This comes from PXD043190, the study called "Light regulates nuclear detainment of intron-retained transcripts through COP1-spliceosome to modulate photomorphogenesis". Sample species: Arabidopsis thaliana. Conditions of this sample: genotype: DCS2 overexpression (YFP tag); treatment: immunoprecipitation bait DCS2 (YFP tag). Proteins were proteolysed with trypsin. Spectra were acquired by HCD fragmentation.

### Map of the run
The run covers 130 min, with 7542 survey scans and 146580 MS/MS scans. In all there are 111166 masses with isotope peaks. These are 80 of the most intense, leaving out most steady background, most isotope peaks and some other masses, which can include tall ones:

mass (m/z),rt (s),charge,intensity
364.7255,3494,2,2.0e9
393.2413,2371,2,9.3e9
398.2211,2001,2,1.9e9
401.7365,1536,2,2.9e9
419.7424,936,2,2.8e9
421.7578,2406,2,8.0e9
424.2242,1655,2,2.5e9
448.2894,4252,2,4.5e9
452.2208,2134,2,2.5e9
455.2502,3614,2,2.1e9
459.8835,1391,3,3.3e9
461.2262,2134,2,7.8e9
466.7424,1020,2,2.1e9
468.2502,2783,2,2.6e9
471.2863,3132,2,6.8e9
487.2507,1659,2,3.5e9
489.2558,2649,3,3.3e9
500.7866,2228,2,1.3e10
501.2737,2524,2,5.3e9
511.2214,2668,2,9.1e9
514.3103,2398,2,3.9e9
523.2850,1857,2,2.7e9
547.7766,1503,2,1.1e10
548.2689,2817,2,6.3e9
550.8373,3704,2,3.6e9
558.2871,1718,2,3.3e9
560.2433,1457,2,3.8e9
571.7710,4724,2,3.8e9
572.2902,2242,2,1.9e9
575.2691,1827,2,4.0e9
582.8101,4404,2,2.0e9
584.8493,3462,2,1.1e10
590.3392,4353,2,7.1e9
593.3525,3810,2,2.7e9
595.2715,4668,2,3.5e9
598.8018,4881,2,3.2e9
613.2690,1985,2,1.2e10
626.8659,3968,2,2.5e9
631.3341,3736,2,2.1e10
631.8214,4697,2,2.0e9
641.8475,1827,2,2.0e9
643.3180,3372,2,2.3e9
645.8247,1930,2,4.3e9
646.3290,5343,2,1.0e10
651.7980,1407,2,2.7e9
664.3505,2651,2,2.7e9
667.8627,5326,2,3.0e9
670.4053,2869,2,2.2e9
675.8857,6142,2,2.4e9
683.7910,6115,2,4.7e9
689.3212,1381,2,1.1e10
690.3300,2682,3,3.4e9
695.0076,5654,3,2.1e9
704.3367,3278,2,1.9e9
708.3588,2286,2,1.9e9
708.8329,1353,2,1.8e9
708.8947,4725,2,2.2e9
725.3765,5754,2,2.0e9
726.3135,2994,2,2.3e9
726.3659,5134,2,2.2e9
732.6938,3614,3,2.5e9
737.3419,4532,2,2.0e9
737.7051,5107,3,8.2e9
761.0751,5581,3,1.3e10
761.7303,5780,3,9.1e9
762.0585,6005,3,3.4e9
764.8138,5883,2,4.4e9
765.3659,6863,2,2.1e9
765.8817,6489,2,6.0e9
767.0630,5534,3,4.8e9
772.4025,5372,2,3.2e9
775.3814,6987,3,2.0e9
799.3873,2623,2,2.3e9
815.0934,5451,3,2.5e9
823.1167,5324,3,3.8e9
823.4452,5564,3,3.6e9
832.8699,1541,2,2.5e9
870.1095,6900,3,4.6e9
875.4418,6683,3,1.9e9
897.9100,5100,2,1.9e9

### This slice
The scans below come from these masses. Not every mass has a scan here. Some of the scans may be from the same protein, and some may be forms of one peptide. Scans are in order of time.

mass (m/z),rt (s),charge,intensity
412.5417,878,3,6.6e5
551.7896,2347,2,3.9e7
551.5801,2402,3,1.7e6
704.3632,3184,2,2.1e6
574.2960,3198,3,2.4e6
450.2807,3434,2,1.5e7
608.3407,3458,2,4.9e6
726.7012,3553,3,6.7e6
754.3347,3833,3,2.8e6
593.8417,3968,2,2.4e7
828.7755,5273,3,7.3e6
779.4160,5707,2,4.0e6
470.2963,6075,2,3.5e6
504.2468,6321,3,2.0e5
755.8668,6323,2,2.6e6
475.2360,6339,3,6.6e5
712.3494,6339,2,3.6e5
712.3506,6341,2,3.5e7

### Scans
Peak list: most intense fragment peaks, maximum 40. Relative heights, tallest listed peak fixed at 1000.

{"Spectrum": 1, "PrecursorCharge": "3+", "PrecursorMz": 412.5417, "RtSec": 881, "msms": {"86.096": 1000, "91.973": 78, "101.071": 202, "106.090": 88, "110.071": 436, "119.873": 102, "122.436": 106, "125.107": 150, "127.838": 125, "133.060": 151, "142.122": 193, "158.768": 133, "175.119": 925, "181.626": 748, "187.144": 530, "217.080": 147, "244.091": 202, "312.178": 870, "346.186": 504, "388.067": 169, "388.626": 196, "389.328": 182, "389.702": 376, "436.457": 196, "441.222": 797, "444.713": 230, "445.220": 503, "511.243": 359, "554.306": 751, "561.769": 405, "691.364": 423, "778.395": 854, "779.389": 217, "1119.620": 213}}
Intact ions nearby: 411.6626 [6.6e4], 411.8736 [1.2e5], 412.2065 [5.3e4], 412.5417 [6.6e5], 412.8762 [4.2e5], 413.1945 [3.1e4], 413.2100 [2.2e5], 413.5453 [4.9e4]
Peak labels: 86.096 (imm L/I), 101.071 (imm Q), 110.071 (imm H), 175.119 (y1), 187.144 (a2), 312.178 (y2), 346.186 (y5 2+), 389.702 (y6 2+), 441.222 (y3), 445.220 (y7-NH3 2+), 511.243 (y8 2+), 554.306 (y4), 561.769 (y9 2+), 691.364 (y5), 778.395 (y6)
Candidate peptides:
1) LTDQSHIEHR 0.99

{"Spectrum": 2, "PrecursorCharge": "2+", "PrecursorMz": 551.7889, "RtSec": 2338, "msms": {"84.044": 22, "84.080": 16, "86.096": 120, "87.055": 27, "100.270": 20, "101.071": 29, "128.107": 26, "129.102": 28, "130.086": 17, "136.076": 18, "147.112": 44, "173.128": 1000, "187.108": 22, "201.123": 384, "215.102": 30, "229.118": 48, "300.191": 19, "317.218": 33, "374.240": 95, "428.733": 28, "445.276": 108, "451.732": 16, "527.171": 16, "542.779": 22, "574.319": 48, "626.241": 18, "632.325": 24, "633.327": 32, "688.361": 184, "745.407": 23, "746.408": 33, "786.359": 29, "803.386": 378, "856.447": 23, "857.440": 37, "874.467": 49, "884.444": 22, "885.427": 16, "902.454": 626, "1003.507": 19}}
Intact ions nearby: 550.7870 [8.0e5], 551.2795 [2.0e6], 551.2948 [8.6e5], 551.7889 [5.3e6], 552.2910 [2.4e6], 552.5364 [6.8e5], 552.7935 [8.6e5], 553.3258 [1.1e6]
Peak labels: 84.044 (imm E-H2O), 84.080 (imm K-NH3), 86.096 (imm L/I), 87.055 (imm N), 129.102 (y1-H2O), 130.086 (y1-NH3), 147.112 (y1), 173.128 (a2), 187.108 (int(VD-CO)), 201.123 (b2), 215.102 (int(VD)), 300.191 (b3), 317.218 (y3), 374.240 (y4), 445.276 (y5), 451.732 (y9 2+), 542.779 (parent-H2O 2+), 574.319 (y6), 688.361 (y7), 786.359 (b8), 803.386 (y8), 884.444 (y9-H2O), 885.427 (y9-NH3), 902.454 (y9)
Candidate peptides:
1) SIVDNEAGGLK 0.99

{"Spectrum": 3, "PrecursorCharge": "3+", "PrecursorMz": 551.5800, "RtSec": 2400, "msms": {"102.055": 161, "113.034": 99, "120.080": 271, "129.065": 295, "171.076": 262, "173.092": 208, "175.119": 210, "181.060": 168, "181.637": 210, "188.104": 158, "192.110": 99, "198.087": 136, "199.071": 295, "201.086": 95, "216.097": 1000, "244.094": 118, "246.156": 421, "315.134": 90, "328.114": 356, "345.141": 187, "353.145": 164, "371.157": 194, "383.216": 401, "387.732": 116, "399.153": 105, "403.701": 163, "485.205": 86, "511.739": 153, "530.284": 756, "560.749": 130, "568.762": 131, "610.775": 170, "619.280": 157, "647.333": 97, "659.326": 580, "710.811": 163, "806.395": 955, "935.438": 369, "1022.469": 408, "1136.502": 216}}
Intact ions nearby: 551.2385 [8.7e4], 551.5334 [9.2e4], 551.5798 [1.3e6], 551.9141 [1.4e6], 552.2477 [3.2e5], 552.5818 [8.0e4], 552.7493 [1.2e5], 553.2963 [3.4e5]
Peak labels: 102.055 (imm E), 120.080 (imm F), 173.092 (int(AT)), 175.119 (y1), 188.104 (a2), 192.110 (y3 2+), 198.087 (b2-H2O), 199.071 (b2-NH3), 201.086 (int(EA)), 216.097 (b2), 244.094 (int(NE)), 246.156 (y2), 328.114 (b3-NH3), 345.141 (b3), 383.216 (y3), 399.153 (b4-NH3), 403.701 (y6 2+), 511.739 (y8 2+), 530.284 (y4), 568.762 (y9 2+), 610.775 (y10-NH3 2+), 619.280 (y10 2+), 659.326 (y5), 710.811 (y12-NH3 2+), 806.395 (y6), 935.438 (y7), 1022.469 (y8), 1136.502 (y9)
Candidate peptides:
1) TNEATNSEFEFHAR 0.99

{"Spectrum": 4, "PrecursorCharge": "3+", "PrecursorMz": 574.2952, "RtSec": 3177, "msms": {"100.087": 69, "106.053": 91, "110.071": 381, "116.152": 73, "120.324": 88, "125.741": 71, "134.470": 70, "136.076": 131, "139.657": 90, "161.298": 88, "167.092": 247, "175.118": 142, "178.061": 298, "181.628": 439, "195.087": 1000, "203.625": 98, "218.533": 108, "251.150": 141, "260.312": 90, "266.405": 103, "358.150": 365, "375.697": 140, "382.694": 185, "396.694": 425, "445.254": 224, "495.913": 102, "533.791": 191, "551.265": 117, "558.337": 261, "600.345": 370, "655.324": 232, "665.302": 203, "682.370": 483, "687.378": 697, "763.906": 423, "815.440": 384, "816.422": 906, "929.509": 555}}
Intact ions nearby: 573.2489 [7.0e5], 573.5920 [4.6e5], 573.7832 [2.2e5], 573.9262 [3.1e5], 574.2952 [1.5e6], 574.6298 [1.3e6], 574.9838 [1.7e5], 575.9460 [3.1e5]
Peak labels: 110.071 (imm H), 136.076 (imm Y), 167.092 (a2), 175.118 (y1), 195.087 (b2), 251.150 (int(LH)), 358.150 (b3), 396.694 (b7 2+), 533.791 (y9 2+), 600.345 (y5), 655.324 (b6), 682.370 (y12 2+), 687.378 (y6), 763.906 (y13 2+), 816.422 (y7), 929.509 (y8)
Candidate peptides:
1) GHYPSLHLESPTQVR 0.99

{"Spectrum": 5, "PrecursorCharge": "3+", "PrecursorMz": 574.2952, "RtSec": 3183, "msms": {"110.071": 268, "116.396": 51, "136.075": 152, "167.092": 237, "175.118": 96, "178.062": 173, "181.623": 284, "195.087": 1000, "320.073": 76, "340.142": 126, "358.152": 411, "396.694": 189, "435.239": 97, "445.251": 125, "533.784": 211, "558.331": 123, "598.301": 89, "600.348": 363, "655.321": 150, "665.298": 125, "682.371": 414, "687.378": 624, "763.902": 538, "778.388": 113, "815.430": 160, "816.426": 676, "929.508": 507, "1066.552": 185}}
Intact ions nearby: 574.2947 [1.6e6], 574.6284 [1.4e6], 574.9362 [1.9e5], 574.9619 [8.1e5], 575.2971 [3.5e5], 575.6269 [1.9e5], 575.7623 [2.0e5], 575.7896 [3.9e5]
The same precursor as scan 4 and at about the same time. Recurring here: that scan's y1, y5, y6, y7, y8, y9 2+, y12 2+ and y13 2+.
Peak labels: 110.071 (imm H), 136.075 (imm Y), 167.092 (a2), 175.118 (y1), 195.087 (b2), 340.142 (b3-H2O), 358.152 (b3), 396.694 (b7 2+), 435.239 (int(PSLH)), 533.784 (y9 2+), 600.348 (y5), 655.321 (b6), 682.371 (y12 2+), 687.378 (y6), 763.902 (y13 2+), 816.426 (y7), 929.508 (y8), 1066.552 (y9)
Candidate peptides:
1) GHYPSLHLESPTQVR 0.99

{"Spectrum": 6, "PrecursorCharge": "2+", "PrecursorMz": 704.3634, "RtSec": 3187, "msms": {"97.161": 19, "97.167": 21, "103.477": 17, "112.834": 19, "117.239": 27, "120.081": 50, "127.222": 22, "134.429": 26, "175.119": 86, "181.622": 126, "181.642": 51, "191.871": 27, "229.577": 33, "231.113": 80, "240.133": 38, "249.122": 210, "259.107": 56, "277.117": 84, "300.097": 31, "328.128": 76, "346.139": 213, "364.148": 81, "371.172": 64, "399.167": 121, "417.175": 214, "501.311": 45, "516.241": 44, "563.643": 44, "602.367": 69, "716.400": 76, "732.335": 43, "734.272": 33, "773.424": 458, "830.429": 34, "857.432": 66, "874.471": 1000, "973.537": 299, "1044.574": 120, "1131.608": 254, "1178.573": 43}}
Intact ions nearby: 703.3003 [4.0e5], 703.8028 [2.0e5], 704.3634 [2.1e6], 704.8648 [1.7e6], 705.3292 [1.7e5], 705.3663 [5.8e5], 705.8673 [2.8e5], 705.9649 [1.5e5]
Peak labels: 120.081 (imm F), 175.119 (y1), 249.122 (a2), 259.107 (b2-H2O), 277.117 (b2), 346.139 (b3-H2O), 364.148 (b3), 417.175 (b4-H2O), 501.311 (y5), 516.241 (b5-H2O), 716.400 (y7), 773.424 (y8), 874.471 (y9), 973.537 (y10), 1044.574 (y11), 1131.608 (y12)
Candidate peptides:
1) EFSAVTGNTGAVVR 0.99

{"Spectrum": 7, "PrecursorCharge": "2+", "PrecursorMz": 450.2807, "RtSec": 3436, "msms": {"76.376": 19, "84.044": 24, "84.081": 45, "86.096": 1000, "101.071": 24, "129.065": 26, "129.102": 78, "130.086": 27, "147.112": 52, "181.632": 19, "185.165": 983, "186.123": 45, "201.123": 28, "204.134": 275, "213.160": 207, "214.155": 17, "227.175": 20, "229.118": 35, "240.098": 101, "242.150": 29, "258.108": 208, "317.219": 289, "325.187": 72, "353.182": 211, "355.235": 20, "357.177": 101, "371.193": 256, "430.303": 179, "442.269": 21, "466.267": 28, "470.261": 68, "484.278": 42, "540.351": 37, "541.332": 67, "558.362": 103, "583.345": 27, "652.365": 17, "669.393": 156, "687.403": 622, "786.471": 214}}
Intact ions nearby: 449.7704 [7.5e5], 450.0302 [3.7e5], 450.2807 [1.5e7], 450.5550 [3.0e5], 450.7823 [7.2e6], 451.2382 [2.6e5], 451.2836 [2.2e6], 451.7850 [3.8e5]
Peak labels: 84.044 (imm E-H2O), 84.081 (imm K-NH3), 86.096 (imm L/I), 101.071 (imm Q), 129.102 (y1-H2O), 130.086 (y1-NH3), 147.112 (y1), 185.165 (a2), 186.123 (y2-H2O), 201.123 (int(VE-CO)), 204.134 (y2), 213.160 (b2), 214.155 (int(QL-CO)), 227.175 (int(LL)), 229.118 (int(VE)), 240.098 (int(EQ-H2O)), 242.150 (int(QL)), 258.108 (int(EQ)), 317.219 (y3), 353.182 (int(EQL-H2O)), 355.235 (int(QLL)), 357.177 (int(VEQ)), 371.193 (int(EQL)), 430.303 (y4), 442.269 (a4), 470.261 (b4), 484.278 (int(EQLL)), 541.332 (y5-NH3), 558.362 (y5), 583.345 (b5), 669.393 (y6-H2O), 687.403 (y6), 786.471 (y7)
Candidate peptides:
1) LVEQLLGK 0.99

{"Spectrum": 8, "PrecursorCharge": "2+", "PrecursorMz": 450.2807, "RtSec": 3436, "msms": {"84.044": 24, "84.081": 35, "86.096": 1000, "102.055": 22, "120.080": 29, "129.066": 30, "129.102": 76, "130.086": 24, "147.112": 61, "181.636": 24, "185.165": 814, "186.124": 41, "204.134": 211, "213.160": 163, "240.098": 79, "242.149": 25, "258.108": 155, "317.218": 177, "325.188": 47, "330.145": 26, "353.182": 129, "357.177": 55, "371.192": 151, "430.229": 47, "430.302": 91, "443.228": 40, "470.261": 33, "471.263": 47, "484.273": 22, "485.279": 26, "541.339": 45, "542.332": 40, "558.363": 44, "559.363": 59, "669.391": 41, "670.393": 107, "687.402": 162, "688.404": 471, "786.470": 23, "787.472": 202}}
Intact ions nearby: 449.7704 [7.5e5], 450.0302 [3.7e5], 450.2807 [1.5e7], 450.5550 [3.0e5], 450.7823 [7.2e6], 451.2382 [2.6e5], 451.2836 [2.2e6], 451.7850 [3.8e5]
The same precursor as scan 7 and at about the same time. Shared peaks include that scan's b4, y1, y2, y3, y4, y5, y6 and y7.
Peak labels: 84.044 (imm E-H2O), 84.081 (imm K-NH3), 86.096 (imm L/I), 102.055 (imm E), 129.102 (y1-H2O), 130.086 (y1-NH3), 147.112 (y1), 185.165 (a2), 186.124 (y2-H2O), 204.134 (y2), 213.160 (b2), 240.098 (int(EQ-H2O)), 242.149 (int(QL)), 258.108 (int(EQ)), 317.218 (y3), 353.182 (int(EQL-H2O)), 357.177 (int(VEQ)), 371.192 (int(EQL)), 430.302 (y4), 470.261 (b4), 484.273 (int(EQLL)), 541.339 (y5-NH3), 558.363 (y5), 669.391 (y6-H2O), 687.402 (y6), 786.470 (y7)
Candidate peptides:
1) LVEQLLGK 0.99

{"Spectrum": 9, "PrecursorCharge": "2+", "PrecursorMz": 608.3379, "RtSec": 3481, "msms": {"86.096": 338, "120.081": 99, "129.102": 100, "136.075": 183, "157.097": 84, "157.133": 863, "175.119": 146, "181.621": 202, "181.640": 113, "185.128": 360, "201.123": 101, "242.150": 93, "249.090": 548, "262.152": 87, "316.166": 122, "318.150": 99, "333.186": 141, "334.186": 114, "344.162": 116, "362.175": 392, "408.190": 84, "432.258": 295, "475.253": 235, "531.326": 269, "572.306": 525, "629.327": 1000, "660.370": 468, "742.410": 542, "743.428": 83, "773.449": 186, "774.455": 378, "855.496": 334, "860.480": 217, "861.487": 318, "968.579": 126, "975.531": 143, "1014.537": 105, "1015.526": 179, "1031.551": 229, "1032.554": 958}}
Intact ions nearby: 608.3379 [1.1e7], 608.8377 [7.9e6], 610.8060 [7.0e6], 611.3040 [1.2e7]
Peak labels: 86.096 (imm L/I), 157.133 (a2), 175.119 (y1), 185.128 (b2), 242.150 (b3), 262.152 (y2), 316.166 (y3-NH3), 333.186 (y3), 432.258 (y4), 531.326 (y5), 660.370 (y6), 773.449 (y7), 860.480 (y8), 1014.537 (y10-NH3), 1031.551 (y10)
Candidate peptides:
1) ALGNSLEVVASR 0.99

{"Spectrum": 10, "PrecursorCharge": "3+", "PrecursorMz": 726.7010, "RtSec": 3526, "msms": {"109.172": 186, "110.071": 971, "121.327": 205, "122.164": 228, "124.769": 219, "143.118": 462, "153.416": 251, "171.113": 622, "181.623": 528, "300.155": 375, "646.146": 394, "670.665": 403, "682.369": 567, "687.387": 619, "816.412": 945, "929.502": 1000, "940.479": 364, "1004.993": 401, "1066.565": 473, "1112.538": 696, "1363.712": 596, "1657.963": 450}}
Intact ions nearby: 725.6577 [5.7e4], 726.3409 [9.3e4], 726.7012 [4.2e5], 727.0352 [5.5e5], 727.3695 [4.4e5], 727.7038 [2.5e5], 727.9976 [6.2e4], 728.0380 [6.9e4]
Relative to scan 4, this peptide measures about 457.22 Da heavier. Shared peaks include that scan's y6, y7, y8 and y12 2+. Moved by the same mass: that scan's b6 to 1112.538 (b11 here).
Peak labels: 110.071 (imm H), 143.118 (a2), 171.113 (b2), 300.155 (b3), 682.369 (y12 2+), 687.387 (y6), 816.412 (y7), 929.502 (y8), 1066.565 (y9), 1112.538 (b11)
Candidate peptides:
1) VAEASGHYPSLHLESPTQVR 0.90

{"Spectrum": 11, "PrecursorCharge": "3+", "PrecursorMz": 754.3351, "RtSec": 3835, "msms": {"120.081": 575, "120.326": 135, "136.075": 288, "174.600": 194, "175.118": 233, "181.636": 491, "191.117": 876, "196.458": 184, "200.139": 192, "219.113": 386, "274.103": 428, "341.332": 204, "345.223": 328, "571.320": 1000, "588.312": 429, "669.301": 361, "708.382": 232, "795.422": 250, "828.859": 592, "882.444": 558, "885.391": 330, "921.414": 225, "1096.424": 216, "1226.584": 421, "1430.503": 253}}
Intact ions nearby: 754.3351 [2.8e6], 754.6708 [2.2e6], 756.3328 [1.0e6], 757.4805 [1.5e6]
Peak labels: 120.081 (imm F), 175.118 (y1), 191.117 (a2), 219.113 (b2), 274.103 (int(SDA)), 345.223 (y3), 571.320 (y5), 669.301 (y12-H2O 2+), 708.382 (y6), 795.422 (y7), 828.859 (y15 2+), 882.444 (y8), 885.391 (y16 2+), 1226.584 (y11)
Candidate peptides:
1) AFSDALDDAETNESSHPEGIR 0.99

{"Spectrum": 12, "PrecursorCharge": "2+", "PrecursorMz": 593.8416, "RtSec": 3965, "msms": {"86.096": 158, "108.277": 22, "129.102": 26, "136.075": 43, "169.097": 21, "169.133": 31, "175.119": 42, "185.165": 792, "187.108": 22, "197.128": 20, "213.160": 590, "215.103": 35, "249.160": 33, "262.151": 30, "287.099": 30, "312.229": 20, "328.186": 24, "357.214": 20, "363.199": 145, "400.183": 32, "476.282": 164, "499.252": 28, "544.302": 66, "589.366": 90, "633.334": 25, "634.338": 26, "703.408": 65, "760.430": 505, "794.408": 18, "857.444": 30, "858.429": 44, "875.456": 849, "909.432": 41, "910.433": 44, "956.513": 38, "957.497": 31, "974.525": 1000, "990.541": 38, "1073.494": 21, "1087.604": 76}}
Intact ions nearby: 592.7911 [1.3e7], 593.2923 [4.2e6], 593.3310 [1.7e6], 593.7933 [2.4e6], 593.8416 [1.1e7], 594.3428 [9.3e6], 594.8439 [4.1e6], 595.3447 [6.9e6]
Peak labels: 86.096 (imm L/I), 175.119 (y1), 185.165 (a2), 187.108 (int(VD-CO)), 213.160 (b2), 215.103 (int(VD)), 262.151 (y2), 287.099 (int(DGN)), 312.229 (b3), 328.186 (int(LVD)), 363.199 (y3), 400.183 (int(DGNL)), 476.282 (y4), 589.366 (y5), 703.408 (y6), 760.430 (y7), 857.444 (y8-H2O), 858.429 (y8-NH3), 875.456 (y8), 956.513 (y9-H2O), 957.497 (y9-NH3), 974.525 (y9), 1087.604 (y10)
Candidate peptides:
1) VLVDGNLITSR 0.99

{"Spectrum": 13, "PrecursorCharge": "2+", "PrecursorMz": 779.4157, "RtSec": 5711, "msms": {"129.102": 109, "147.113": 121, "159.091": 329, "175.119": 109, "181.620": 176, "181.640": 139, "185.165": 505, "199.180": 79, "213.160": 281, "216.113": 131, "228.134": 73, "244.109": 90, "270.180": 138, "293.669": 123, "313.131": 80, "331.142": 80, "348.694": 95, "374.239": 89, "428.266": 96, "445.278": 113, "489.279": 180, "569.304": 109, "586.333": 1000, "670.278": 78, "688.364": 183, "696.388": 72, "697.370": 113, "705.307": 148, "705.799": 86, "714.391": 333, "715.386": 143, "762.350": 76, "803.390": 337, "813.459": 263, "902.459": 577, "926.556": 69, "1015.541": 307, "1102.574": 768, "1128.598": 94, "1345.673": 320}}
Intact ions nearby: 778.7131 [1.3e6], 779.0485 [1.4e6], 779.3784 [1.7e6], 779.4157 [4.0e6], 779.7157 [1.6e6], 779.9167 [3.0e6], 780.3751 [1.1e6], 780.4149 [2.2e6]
Relative to scan 2, this peptide measures about 455.25 Da heavier. Recurring here: scan 2's y1, y4, y5, y7, y8 and y9.
Peak labels: 129.102 (y1-H2O), 147.113 (y1), 159.091 (imm W), 185.165 (a2), 213.160 (b2), 216.113 (int(GW-CO)), 228.134 (int(GGL)), 244.109 (int(GW)), 270.180 (b3), 313.131 (int(GWS-H2O)), 331.142 (int(GWS)), 374.239 (y4), 445.278 (y5), 688.364 (y7), 803.390 (y8), 902.459 (y9), 1015.541 (y10), 1102.574 (y11), 1345.673 (y13)
Candidate peptides:
1) VLGWSIVDNEAGGLK 0.99

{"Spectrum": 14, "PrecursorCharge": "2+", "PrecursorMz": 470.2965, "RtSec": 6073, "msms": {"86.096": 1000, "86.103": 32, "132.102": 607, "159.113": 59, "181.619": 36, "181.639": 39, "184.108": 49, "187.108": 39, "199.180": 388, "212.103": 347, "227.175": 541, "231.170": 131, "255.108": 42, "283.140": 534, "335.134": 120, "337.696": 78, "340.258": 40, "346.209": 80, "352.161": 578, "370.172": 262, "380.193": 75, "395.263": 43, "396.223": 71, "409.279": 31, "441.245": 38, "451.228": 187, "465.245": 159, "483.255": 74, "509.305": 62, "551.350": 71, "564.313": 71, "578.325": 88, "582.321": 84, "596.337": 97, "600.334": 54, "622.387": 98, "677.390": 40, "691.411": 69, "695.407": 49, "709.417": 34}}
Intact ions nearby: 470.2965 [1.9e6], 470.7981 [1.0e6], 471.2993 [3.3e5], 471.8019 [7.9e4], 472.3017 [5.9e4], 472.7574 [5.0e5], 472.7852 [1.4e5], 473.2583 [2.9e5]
Peak labels: 86.096 (imm L/I), 132.102 (y1), 159.113 (int(SV-CO)), 184.108 (int(PN-CO)), 187.108 (int(SV)), 199.180 (a2), 212.103 (int(PN)), 227.175 (b2), 231.170 (y2), 283.140 (int(PNA)), 340.258 (b3), 370.172 (int(PNAS)), 396.223 (int(IPNA)), 551.350 (b5), 582.321 (y6-H2O), 600.334 (y6), 622.387 (b6), 691.411 (b7-H2O), 695.407 (y7-H2O), 709.417 (b7)
Candidate peptides:
1) ILIPNASVL 0.99

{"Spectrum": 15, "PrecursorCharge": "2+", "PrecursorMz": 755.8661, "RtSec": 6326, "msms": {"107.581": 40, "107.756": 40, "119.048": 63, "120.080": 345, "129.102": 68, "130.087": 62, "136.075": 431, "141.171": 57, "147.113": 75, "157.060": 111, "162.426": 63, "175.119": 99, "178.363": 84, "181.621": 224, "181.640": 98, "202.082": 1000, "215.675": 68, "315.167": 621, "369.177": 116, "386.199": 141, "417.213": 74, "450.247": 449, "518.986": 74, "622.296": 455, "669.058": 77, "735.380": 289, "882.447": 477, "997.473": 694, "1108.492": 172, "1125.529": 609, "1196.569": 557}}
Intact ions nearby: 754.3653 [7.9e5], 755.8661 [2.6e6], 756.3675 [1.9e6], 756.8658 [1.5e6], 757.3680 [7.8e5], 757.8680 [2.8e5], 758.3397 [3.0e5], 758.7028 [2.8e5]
Peak labels: 120.080 (imm F), 175.119 (y1), 202.082 (b2), 315.167 (b3), 369.177 (b4-NH3), 386.199 (b4), 450.247 (y4), 622.296 (y6), 735.380 (y7), 882.447 (y8), 997.473 (y9), 1125.529 (y10), 1196.569 (y11)
Candidate peptides:
1) SNLAQDFLGDFGAR 0.99

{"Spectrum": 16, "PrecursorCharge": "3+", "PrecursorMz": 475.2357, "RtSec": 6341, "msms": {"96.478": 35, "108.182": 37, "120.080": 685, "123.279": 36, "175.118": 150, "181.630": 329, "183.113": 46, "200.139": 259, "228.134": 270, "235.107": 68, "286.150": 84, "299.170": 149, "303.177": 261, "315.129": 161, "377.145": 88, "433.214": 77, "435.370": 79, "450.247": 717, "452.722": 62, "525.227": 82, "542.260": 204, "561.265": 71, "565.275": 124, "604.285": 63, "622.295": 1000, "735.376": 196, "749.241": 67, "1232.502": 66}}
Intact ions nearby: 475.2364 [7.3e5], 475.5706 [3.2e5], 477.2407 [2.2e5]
Compared with scan 15, this peptide measures about 87.03 Da lighter. The peaks in common include scan 15's y1, y4, y6 and y7. Moved by the same mass: scan 15's b3 to 228.134 (b2 here), b4 to 299.170 (b3 here).
Peak labels: 120.080 (imm F), 175.118 (y1), 200.139 (a2), 228.134 (b2), 286.150 (y3-NH3), 299.170 (b3), 303.177 (y3), 315.129 (int(AQD)), 377.145 (int(GDFG)), 433.214 (y4-NH3), 450.247 (y4), 525.227 (b5-NH3), 542.260 (b5), 565.275 (y5), 604.285 (y6-H2O), 622.295 (y6), 735.376 (y7)
Candidate peptides:
1) NLAQDFLGDFGAR 0.99

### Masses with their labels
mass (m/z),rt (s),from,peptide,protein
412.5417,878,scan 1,LTDQSHIEHR,DJ1B
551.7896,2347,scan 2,SIVDNEAGGLK,ATP1
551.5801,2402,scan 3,TNEATNSEFEFHAR,TASH3
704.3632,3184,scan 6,EFSAVTGNTGAVVR,VAMP714
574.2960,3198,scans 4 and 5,GHYPSLHLESPTQVR,ATP1
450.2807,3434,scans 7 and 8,LVEQLLGK,DJ1B
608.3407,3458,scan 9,ALGNSLEVVASR,DJ1B
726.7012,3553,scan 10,VAEASGHYPSLHLESPTQVR,ATP1
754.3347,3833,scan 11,AFSDALDDAETNESSHPEGIR,TASH3
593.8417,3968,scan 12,VLVDGNLITSR,DJ1B
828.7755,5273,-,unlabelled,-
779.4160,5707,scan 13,VLGWSIVDNEAGGLK,ATP1
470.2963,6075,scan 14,ILIPNASVL,ATP1
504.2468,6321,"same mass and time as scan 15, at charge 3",SNLAQDFLGDFGAR,ATP1
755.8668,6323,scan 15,SNLAQDFLGDFGAR,ATP1
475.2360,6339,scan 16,NLAQDFLGDFGAR,ATP1
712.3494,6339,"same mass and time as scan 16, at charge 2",NLAQDFLGDFGAR,ATP1
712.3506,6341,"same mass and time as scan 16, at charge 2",NLAQDFLGDFGAR,ATP1

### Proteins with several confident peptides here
- Scans 1, 7, 8, 9 and 12: 4 peptides of Protein DJ-1 homolog B (DJ1B, Q9MAH3). These scans cover residues 215-222, 291-302 and 387-407 of its 438 residues.
- Scans 2, 4, 5, 10, 13, 14, 15 and 16: 7 peptides of Probable pterin-4-alpha-carbinolamine dehydratase, chloroplastic (ATP1, Q9LU63). These scans cover residues 51-64, 89-97, 126-140 and 163-182 of its 220 residues.
- Scans 3 and 11: 2 peptides of SH3 domain-containing protein (TASH3, F4IL68). These scans cover residues 214-227 and 519-539 of its 1198 residues.